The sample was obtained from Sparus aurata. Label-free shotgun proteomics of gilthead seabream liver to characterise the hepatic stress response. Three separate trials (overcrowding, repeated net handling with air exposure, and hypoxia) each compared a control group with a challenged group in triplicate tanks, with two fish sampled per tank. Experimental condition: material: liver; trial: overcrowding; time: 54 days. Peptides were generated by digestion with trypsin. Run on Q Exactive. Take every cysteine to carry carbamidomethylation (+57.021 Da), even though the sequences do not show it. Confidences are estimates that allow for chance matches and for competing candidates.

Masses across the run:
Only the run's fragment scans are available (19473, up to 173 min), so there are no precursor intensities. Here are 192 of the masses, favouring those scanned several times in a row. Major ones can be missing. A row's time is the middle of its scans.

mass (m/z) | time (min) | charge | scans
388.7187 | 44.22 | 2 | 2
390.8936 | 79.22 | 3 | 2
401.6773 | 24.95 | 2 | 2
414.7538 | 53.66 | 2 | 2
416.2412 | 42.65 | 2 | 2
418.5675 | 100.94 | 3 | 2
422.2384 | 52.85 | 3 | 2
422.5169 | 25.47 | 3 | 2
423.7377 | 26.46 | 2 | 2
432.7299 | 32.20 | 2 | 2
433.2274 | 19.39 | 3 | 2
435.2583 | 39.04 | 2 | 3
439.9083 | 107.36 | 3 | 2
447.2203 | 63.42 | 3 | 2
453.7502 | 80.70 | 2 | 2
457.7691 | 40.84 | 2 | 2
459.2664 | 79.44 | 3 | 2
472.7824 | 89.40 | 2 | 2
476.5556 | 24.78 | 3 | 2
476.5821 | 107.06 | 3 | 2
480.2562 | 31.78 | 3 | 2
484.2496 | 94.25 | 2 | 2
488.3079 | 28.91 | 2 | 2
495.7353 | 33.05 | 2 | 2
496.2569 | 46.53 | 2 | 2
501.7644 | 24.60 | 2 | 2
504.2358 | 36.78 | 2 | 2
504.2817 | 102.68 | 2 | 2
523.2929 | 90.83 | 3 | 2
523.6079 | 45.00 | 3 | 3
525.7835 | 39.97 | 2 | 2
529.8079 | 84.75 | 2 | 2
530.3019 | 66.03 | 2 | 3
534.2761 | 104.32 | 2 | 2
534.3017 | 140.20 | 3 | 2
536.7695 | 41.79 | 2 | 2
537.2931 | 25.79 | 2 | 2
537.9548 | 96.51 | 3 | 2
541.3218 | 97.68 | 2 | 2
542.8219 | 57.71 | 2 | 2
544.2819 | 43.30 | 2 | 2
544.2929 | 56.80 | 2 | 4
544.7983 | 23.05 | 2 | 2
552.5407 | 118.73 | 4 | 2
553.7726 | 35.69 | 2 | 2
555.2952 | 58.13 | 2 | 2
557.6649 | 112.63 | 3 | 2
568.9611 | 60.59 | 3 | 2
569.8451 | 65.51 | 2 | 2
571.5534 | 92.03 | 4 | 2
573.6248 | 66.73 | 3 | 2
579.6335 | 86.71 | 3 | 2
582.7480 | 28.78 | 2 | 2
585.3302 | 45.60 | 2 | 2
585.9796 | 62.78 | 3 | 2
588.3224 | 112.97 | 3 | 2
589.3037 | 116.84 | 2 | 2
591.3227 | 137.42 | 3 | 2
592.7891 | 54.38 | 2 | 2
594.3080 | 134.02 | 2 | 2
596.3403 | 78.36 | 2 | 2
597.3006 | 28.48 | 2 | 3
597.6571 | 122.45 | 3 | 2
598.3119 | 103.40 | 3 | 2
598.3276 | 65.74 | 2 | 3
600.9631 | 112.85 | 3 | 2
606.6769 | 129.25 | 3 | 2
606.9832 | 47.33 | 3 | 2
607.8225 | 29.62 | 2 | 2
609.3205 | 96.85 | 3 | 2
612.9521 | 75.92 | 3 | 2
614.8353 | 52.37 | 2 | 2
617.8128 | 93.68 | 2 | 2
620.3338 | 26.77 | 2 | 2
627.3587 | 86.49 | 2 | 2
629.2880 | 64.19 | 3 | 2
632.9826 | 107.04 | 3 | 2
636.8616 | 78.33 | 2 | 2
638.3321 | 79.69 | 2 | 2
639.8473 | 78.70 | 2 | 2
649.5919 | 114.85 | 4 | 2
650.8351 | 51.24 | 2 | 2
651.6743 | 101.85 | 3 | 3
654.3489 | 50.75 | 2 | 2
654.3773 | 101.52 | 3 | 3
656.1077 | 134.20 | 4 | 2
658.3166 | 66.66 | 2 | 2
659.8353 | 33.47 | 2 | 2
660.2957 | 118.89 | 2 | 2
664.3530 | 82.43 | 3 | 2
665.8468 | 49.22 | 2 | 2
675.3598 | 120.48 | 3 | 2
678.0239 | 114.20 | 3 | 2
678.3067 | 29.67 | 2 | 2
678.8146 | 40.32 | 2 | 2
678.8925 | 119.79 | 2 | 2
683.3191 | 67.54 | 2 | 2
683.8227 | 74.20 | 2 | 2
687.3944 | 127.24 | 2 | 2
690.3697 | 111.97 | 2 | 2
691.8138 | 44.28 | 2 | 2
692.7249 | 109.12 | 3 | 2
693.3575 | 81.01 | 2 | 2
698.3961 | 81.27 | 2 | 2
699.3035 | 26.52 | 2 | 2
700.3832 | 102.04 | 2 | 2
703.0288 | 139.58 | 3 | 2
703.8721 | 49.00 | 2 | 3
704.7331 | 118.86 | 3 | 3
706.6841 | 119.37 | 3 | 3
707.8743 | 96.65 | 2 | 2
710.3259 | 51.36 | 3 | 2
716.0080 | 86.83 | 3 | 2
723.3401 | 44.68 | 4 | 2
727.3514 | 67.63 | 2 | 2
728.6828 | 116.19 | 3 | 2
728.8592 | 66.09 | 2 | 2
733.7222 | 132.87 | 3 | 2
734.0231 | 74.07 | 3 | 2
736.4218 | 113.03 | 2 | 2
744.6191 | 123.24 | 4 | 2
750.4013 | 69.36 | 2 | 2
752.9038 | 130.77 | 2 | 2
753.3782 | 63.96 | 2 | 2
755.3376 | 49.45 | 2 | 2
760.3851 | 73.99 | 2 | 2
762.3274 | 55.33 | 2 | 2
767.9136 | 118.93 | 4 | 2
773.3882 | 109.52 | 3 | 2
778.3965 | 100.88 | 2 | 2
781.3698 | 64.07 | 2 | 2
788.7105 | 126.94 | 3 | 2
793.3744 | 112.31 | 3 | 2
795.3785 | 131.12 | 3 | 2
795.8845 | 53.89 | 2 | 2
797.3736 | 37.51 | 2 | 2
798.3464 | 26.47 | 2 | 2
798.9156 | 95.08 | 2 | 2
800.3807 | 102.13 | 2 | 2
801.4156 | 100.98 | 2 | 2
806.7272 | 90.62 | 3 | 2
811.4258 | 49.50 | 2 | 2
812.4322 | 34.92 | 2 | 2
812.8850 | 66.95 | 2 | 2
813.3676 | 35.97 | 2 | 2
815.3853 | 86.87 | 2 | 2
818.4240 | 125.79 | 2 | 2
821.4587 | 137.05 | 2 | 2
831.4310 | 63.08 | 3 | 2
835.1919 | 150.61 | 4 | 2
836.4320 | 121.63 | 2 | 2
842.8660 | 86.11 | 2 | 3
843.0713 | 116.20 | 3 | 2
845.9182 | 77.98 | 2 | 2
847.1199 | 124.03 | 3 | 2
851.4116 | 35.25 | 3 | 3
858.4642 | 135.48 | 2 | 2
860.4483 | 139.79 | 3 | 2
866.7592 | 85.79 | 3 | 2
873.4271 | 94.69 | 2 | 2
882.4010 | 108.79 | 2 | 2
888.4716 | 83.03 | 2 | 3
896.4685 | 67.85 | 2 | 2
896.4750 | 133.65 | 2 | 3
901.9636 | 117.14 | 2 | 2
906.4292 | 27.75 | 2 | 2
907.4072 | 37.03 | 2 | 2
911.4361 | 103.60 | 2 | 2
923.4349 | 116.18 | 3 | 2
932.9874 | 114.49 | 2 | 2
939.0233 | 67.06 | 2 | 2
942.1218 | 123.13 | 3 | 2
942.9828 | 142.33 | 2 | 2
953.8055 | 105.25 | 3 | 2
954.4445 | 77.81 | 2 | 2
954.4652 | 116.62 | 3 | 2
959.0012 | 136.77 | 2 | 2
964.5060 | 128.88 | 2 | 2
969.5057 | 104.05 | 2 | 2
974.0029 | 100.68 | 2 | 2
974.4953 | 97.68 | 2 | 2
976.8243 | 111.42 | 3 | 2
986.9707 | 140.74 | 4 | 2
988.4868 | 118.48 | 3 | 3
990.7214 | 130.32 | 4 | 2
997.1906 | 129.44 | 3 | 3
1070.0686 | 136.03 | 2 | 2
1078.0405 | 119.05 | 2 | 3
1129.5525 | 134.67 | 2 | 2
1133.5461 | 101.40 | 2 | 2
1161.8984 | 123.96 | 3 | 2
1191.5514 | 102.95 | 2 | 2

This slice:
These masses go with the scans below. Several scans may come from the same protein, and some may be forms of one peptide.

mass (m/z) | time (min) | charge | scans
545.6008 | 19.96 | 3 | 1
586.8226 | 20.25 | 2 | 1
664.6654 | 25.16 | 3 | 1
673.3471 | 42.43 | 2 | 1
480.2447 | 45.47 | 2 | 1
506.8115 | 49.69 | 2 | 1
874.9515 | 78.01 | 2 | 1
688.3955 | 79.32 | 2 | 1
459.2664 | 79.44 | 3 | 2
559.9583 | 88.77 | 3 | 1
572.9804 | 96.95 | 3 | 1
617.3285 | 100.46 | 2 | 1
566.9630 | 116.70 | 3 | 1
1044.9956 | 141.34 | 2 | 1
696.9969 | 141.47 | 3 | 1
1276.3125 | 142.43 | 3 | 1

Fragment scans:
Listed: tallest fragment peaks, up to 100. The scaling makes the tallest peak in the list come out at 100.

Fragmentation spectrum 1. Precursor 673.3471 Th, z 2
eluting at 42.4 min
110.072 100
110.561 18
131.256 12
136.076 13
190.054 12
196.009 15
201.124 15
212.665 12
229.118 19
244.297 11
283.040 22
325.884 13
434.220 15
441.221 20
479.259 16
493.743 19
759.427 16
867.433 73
Fragment matches:
110.072	immonium H
201.124	a2
229.118	b2
434.220	y7^2+
441.221	y3
479.259	b4
493.743	y8-H2O^2+
867.433	y7
Putative peptide: DLLHPTIDHER
Confidence in the match: fairly confident
Alternative assignments: none
Protein: 40S ribosomal protein S27 (rps27l, A0A671UH21)

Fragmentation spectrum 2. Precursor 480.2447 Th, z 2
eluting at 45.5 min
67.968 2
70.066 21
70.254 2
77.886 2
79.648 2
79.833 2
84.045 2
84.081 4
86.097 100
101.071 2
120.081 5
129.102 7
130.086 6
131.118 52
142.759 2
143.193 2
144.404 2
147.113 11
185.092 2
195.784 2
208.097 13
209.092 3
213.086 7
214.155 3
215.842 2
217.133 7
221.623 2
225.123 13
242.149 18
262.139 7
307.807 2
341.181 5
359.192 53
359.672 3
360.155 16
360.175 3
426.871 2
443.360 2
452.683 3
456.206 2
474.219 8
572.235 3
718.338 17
Fragment matches:
70.066	immonium P
84.045	immonium Q-NH3
84.081	immonium K-NH3
86.097	immonium L/I
101.071	immonium Q
120.081	immonium F
129.102	y1-H2O
130.086	y1-NH3
147.113	y1
185.092	internal DP-CO
213.086	internal DP
214.155	a2
225.123	b2-NH3
242.149	b2
262.139	y2
341.181	y3-H2O
359.192	y3
359.672	y6^2+
360.155	internal PFD
456.206	y4-H2O
474.219	y4
572.235	internal PFDPD
718.338	y6
Putative peptide: LQPFDPDK
Confidence in the match: confident
Alternative assignments: none
Protein: Phenylalanine-4-hydroxylase (PAH, A0A671WT04)

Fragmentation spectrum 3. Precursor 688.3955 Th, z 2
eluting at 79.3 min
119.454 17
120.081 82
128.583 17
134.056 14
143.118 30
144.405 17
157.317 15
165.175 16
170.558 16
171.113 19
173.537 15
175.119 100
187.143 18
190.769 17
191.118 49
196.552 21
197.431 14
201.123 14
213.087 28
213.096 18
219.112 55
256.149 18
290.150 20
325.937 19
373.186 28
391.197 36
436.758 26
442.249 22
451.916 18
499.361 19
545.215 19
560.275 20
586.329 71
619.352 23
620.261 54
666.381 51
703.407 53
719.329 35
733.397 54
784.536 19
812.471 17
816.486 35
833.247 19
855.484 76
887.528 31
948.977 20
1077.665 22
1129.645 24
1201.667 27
Fragment matches:
120.081	immonium F
175.119	y1
191.118	a2
219.112	b2
290.150	b3
373.186	b4-H2O
391.197	b4
436.758	y7^2+
619.352	y5
855.484	y7-NH3
1201.667	b11
Putative peptide: FAATIPRPFTVR
Confidence in the match: confident
Alternative assignments: none
Protein: Phenylalanine-4-hydroxylase (PAH, A0A671WT04)

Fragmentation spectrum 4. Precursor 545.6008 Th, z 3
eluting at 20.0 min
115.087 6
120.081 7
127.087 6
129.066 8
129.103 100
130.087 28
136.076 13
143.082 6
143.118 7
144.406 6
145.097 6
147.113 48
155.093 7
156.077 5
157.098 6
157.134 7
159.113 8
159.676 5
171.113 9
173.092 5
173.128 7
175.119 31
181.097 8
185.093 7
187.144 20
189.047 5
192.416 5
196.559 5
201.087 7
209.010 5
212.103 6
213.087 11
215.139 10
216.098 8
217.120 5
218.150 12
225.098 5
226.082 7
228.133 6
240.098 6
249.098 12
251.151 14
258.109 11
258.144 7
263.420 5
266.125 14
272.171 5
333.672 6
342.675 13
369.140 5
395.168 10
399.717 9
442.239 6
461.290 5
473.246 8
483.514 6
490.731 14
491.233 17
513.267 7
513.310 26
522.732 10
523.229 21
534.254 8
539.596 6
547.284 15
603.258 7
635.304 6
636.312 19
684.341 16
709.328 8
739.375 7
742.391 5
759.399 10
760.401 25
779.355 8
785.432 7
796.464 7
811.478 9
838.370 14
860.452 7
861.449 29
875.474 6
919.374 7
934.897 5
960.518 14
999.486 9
Fragment matches:
129.103	y1-H2O
130.087	y1-NH3
147.113	y1
218.150	y2
249.098	b2-NH3
266.125	b2
333.672	y6-H2O^2+
342.675	y6^2+
395.168	b3
442.239	y4-H2O
523.229	b4
539.596	prec-H2O^3+
547.284	y5
636.312	b5
684.341	y6
709.328	b12^2+
838.370	b7
999.486	y9
Putative peptide: HQEQLSDLHSQNAK
Confidence in the match: confident
Alternative assignments: none
Protein: Nucleoprotein TPR (TPR, A0A671WMD6)

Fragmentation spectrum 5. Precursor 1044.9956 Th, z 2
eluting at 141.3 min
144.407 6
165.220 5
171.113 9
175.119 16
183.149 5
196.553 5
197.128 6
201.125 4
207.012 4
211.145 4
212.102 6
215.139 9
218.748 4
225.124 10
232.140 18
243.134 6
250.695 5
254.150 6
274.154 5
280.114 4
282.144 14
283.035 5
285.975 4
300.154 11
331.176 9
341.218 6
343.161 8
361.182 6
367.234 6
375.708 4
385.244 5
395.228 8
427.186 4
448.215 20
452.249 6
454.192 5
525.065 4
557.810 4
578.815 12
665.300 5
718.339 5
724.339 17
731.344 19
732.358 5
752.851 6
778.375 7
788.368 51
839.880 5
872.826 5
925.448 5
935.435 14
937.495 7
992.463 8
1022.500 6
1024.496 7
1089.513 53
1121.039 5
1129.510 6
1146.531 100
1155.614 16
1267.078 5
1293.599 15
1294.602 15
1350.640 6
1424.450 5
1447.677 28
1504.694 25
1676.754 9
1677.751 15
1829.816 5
Fragment matches:
171.113	internal IG
175.119	y1
212.102	internal GPG
215.139	a2
225.124	b2-H2O
232.140	y2
243.134	b2
282.144	b3-H2O
300.154	b3
341.218	internal IGLG
343.161	internal GLGD
361.182	y3
395.228	b4-H2O
448.215	y4
452.249	b5-H2O
724.339	y14^2+
731.344	y6
752.851	y15^2+
778.375	b9-H2O
788.368	y7
925.448	b10-H2O
935.435	y8
992.463	y9
1089.513	y10
1129.510	y11-NH3
1146.531	y11
1293.599	y12
1294.602	y12 13C
1447.677	y14
1504.694	y15
1676.754	y17
1677.751	y17 13C
1829.816	y19-NH3
Putative peptide: EIGLGDGPGFGPGFGPWSEGR
Confidence in the match: confident
Alternative assignments: none
Protein: OCIA domain containing 2 (OCIAD2, A0A671YB54)

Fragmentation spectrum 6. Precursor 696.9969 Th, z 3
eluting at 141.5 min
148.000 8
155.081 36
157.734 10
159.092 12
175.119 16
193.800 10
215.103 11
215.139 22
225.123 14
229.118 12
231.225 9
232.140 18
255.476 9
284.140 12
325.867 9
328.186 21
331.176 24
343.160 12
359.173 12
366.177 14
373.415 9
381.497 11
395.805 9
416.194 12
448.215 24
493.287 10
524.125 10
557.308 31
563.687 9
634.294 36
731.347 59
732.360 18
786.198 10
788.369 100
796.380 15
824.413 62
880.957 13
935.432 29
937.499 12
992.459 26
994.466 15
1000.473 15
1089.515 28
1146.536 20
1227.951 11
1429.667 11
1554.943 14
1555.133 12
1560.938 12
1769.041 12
Same neutral mass as scan 5, at another charge and at about the same time. Recurring here: that scan's y2, y4, y6, y7, y8, y9, y10 and y11.
Fragment matches:
155.081	internal GP
159.092	immonium W
175.119	y1
215.139	a2
225.123	b2-H2O
232.140	y2
284.140	internal PW
343.160	internal GLGD
359.173	internal GPGF
366.177	y6^2+
448.215	y4
634.294	y5
731.347	y6
788.369	y7
796.380	b9
935.432	y8
992.459	y9
1000.473	b11
1089.515	y10
1146.536	y11
1429.667	y14-H2O
Putative peptide: EIGLGDGPGFGPGFGPWSEGR
Confidence in the match: confident
Alternative assignments: none
Protein: OCIA domain containing 2 (OCIAD2, A0A671YB54)

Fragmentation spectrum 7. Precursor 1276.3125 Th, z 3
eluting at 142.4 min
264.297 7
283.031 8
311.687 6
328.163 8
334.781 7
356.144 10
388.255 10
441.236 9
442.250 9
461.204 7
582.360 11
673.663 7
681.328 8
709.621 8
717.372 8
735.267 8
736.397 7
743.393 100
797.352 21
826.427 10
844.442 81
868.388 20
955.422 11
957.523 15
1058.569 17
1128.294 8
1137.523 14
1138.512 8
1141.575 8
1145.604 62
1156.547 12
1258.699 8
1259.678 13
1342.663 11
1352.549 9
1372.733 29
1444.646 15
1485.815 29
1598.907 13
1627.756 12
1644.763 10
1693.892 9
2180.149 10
Fragment matches:
328.163	internal AQQ
356.144	internal PEE
388.255	y3
441.236	internal LTPE
743.393	y6
797.352	b9
826.427	y7-H2O
844.442	y7
868.388	b10
955.422	b11
957.523	y8
1058.569	y9
1137.523	b13-H2O
1138.512	b13-NH3
1145.604	y10
1258.699	y11
1372.733	y12
1444.646	b16
1485.815	y13
1598.907	y14
1644.763	b18
Putative peptide: GSSAQHSAAASSITGMTVQEAQQILNISTLTPEEIQK
Confidence in the match: fairly confident
Alternative assignments: none
Protein: Coronin (CORO7, A0A671YCA1)

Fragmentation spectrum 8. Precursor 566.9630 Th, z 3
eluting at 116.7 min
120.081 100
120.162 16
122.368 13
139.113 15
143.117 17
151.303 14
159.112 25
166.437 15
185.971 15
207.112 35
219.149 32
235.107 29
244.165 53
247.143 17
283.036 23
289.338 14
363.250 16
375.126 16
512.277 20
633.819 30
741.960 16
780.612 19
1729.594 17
Fragment matches:
120.081	immonium F
159.112	a2
207.112	internal SF-CO
219.149	internal FV-CO
235.107	internal SF
244.165	y2
247.143	internal FV
512.277	y8^2+
633.819	y11^2+
Putative peptide: VSFVAGDFFKDELPK
Confidence in the match: tentative
Alternative assignments: none
Protein: Acetylserotonin O-methyltransferase-like (ASMTL, A0A671Y0B6), if the peptide is right

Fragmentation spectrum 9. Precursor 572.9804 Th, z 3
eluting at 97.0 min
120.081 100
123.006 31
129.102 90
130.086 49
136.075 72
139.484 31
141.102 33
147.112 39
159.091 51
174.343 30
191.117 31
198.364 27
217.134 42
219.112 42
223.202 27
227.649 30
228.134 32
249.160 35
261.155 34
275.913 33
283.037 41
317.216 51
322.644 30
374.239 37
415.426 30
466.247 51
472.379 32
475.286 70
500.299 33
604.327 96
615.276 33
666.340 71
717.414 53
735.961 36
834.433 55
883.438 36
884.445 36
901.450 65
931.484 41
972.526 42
Fragment matches:
120.081	immonium F
129.102	y1-H2O
130.086	y1-NH3
147.112	y1
228.134	b3
261.155	y2
374.239	y3
475.286	y4
604.327	y5
717.414	y6
883.438	b9-H2O
884.445	b9-H2O 13C
901.450	b9
Putative peptide: GAVREPFGSVLETLNK
Confidence in the match: confident
Alternative assignments: none
Protein: NAD(P)H-hydrate epimerase (NAXE, A0A671Z005)

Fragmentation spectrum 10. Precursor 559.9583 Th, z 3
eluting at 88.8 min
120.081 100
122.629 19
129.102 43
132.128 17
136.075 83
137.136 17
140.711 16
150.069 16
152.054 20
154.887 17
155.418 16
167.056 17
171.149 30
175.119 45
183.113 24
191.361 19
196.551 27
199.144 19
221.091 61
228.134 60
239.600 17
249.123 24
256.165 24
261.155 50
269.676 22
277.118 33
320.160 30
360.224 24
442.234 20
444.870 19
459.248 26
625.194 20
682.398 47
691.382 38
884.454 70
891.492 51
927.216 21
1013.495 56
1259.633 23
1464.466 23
Fragment matches:
120.081	immonium F
136.075	immonium Y
171.149	internal VV-CO
175.119	y1
199.144	internal VV
221.091	b2
249.123	internal FE-CO
256.165	internal GVV
269.676	y4^2+
277.118	internal FE
320.160	b3
682.398	y6
884.454	y8
1013.495	y9
1259.633	y11
Putative peptide: YGVVVFESDSGIIHR
Confidence in the match: confident
Alternative assignments: none
Protein: mannose-1-phosphate guanylyltransferase (GMPPB, A0A671XWE4)

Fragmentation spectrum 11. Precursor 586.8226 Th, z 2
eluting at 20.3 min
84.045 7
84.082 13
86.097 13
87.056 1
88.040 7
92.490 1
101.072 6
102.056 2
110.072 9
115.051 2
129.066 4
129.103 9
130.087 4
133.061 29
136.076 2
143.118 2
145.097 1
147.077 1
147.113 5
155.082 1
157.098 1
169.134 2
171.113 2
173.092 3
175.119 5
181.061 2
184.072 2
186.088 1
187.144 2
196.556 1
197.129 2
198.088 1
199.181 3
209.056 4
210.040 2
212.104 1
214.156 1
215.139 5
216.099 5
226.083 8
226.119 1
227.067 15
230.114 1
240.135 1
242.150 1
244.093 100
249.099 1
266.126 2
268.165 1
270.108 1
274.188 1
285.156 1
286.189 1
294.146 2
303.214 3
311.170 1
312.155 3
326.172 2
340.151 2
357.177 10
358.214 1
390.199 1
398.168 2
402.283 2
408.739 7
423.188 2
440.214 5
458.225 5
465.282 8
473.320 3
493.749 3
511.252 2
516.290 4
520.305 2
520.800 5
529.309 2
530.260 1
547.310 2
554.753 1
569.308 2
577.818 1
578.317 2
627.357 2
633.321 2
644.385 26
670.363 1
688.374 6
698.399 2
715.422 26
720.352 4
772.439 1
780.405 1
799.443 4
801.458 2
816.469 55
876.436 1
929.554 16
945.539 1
Fragment matches:
84.045	immonium Q-NH3
84.082	immonium K-NH3
86.097	immonium L/I
87.056	immonium N
88.040	a1
101.072	immonium Q
129.066	internal AG
129.103	y1-H2O
130.087	y1-NH3
143.118	internal AV-CO
145.097	internal TA-CO
147.113	y1
155.082	internal TA-H2O
171.113	internal AV
173.092	internal TA
186.088	internal NA
187.144	internal IT-CO
197.129	internal IT-H2O
212.104	internal TAG-H2O
214.156	internal QI-CO
215.139	internal IT
216.099	a2
226.083	b2-H2O
227.067	b2-NH3
230.114	internal TAG
242.150	internal QI
244.093	b2
285.156	internal NAV
286.189	y2-NH3
303.214	y2
340.151	b3-NH3
357.177	b3
358.214	y7^2+
402.283	y3
408.739	y8^2+
440.214	b4-H2O
458.225	b4
465.282	y9^2+
473.320	y4
511.252	b5-H2O
520.305	y10-H2O^2+
520.800	y10-NH3^2+
529.309	y10^2+
577.818	prec-H2O^2+
627.357	y6-NH3
644.385	y6
698.399	y7-NH3
715.422	y7
799.443	y8-NH3
816.469	y8
929.554	y9
Putative peptide: DQITAGNAVRK
Confidence in the match: confident
Alternative assignments: none
Protein: PurE domain-containing protein (PAICS, A0A671TYT7)

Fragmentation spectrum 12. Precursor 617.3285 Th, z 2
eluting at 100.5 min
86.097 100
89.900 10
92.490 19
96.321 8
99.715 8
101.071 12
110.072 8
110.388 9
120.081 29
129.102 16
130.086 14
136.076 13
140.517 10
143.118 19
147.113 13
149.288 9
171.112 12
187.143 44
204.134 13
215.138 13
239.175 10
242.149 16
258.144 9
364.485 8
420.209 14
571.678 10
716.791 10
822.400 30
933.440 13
Fragment matches:
86.097	immonium L/I
101.071	immonium Q
129.102	y1-H2O
130.086	y1-NH3
143.118	a2
147.113	y1
171.112	b2
204.134	y2
242.149	internal LQ
420.209	y4
822.400	y8
933.440	y9-NH3
Putative peptide: GLLQALSMSEGK
Confidence in the match: fairly confident
Alternative assignments: none
Protein: Acetylserotonin O-methyltransferase-like (ASMTL, A0A671Y0B6)

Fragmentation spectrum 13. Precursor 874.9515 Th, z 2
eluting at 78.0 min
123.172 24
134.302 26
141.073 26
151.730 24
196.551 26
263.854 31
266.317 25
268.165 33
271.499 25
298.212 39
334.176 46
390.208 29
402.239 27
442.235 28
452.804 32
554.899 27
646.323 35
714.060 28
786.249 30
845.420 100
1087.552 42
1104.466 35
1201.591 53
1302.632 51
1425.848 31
Fragment matches:
334.176	b3
390.208	y4
646.323	y6
845.420	y8
1087.552	y10
1201.591	y11
1302.632	y12
Putative peptide: YGLLTNEIAQQQASGR
Confidence in the match: fairly confident
Alternative assignments: none
Protein: RNA helicase (DHX58, A0A671XPU7)

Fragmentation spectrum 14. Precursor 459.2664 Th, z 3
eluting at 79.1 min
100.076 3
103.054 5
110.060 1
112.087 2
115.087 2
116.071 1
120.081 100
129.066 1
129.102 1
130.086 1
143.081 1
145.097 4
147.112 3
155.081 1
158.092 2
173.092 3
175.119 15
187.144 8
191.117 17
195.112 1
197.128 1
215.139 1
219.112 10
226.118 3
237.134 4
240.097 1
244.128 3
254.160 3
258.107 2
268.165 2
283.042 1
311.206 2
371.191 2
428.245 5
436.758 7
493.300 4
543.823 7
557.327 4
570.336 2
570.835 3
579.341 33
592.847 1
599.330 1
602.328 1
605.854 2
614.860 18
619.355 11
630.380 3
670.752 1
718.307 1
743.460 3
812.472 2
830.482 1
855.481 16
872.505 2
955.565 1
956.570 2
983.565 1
Same neutral mass as scan 3, in a different charge state and at about the same time. The peaks in common include scan 3's b2, y1, y5 and y7^2+.
Fragment matches:
112.087	immonium R-NH3
115.087	internal AA-CO
120.081	immonium F
143.081	internal AA
145.097	internal AT-CO
155.081	internal AT-H2O
158.092	y1-NH3
173.092	internal AT
175.119	y1
187.144	internal TI-CO
191.117	a2
197.128	internal TI-H2O
215.139	internal TI
219.112	b2
226.118	internal AAT-H2O
244.128	internal AAT
254.160	internal PR
428.245	y7-NH3^2+
436.758	y7^2+
493.300	y8^2+
543.823	y9^2+
570.336	y10-H2O^2+
570.835	y10-H2O^2+ 13C
579.341	y10^2+
599.330	internal PRPFT
602.328	y5-NH3
605.854	y11-H2O^2+
614.860	y11^2+
619.355	y5
855.481	y7-NH3
872.505	y7
Putative peptide: FAATIPRPFTVR
Confidence in the match: confident
Alternative assignments: none
Protein: Phenylalanine-4-hydroxylase (PAH, A0A671WT04)

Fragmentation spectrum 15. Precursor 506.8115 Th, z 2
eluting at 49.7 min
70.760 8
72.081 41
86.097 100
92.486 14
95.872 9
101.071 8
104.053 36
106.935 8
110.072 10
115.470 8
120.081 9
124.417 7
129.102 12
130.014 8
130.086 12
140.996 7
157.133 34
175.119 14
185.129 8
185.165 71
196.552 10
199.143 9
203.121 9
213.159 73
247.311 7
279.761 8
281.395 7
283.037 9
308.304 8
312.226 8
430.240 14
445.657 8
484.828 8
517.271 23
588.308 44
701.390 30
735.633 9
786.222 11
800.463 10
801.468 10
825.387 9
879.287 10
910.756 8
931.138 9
Fragment matches:
72.081	immonium V
86.097	immonium L/I
157.133	internal LA-CO
175.119	y1
185.129	internal LA
185.165	a2
199.143	internal VV
213.159	b2
312.226	b3
430.240	y4
517.271	y5
588.308	y6
701.390	y7
800.463	y8
801.468	y8 13C
Putative peptide: LVVLASASPR
Confidence in the match: confident
Alternative assignments: none
Protein: Acetylserotonin O-methyltransferase-like (ASMTL, A0A671Y0B6)

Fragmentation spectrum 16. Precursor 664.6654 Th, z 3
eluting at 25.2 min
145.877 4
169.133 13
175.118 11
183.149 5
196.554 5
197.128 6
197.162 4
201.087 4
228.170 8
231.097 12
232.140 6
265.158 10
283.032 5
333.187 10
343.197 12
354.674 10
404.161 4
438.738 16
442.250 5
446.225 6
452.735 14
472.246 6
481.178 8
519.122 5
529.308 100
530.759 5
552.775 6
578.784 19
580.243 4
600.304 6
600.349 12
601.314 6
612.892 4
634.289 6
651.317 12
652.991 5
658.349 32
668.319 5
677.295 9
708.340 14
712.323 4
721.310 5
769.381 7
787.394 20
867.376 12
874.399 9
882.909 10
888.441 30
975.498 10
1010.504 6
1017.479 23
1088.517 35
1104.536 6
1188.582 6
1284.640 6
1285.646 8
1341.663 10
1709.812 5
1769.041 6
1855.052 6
Fragment matches:
169.133	internal PV-CO
175.118	y1
197.128	internal PV
201.087	internal AE
228.170	b2
231.097	internal ET
232.140	y2
265.158	y5^2+
333.187	y3
343.197	b3
354.674	b7^2+
452.735	b9^2+
529.308	y5
552.775	b11^2+
634.289	b6-NH3
651.317	b6
658.349	y6
708.340	b7
769.381	y7-H2O
787.394	y7
874.399	y17-NH3^2+
882.909	y17^2+
888.441	y8
975.498	b10
1017.479	y9
1088.517	y10
1104.536	b11
1284.640	y12
1285.646	y12 13C
1341.663	y13
Putative peptide: KVN(+0.98)GNHGPVAETEEPVTGR
Confidence in the match: fairly confident
Alternative assignments: none
Protein: Phenylalanine-4-hydroxylase (PAH, A0A671WT04)

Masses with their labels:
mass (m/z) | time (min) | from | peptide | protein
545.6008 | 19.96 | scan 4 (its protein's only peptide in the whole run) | HQEQLSDLHSQNAK | TPR (rests on one peptide)
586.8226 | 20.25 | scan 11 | DQITAGNAVRK | PAICS
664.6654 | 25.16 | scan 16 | KVN(+0.98)GNHGPVAETEEPVTGR | PAH
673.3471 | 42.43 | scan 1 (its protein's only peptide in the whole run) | DLLHPTIDHER | rps27l (rests on one peptide)
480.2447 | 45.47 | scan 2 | LQPFDPDK | PAH
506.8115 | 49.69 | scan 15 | LVVLASASPR | ASMTL
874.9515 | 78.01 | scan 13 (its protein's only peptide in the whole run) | YGLLTNEIAQQQASGR | DHX58 (rests on one peptide)
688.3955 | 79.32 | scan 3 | FAATIPRPFTVR | PAH
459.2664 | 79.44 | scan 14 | FAATIPRPFTVR | PAH
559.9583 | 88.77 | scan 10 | YGVVVFESDSGIIHR | GMPPB
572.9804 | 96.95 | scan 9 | GAVREPFGSVLETLNK | NAXE
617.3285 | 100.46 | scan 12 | GLLQALSMSEGK | ASMTL
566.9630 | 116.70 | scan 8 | VSFVAGDFFKDELPK (uncertain) | ASMTL, if the peptide is right
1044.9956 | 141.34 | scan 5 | EIGLGDGPGFGPGFGPWSEGR | OCIAD2
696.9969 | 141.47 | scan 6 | EIGLGDGPGFGPGFGPWSEGR | OCIAD2
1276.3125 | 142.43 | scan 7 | GSSAQHSAAASSITGMTVQEAQQILNISTLTPEEIQK | CORO7

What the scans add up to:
- Scans 2, 3, 14 and 16: 3 peptides of Phenylalanine-4-hydroxylase (PAH, A0A671WT04). These scans cover residues 7-25, 373-380 and 411-422 of its 467 residues.
- Scans 12 and 15: 2 peptides of Acetylserotonin O-methyltransferase-like (ASMTL, A0A671Y0B6). These scans cover residues 56-65 and 686-697 of its 733 residues. Scan 8 may belong here too.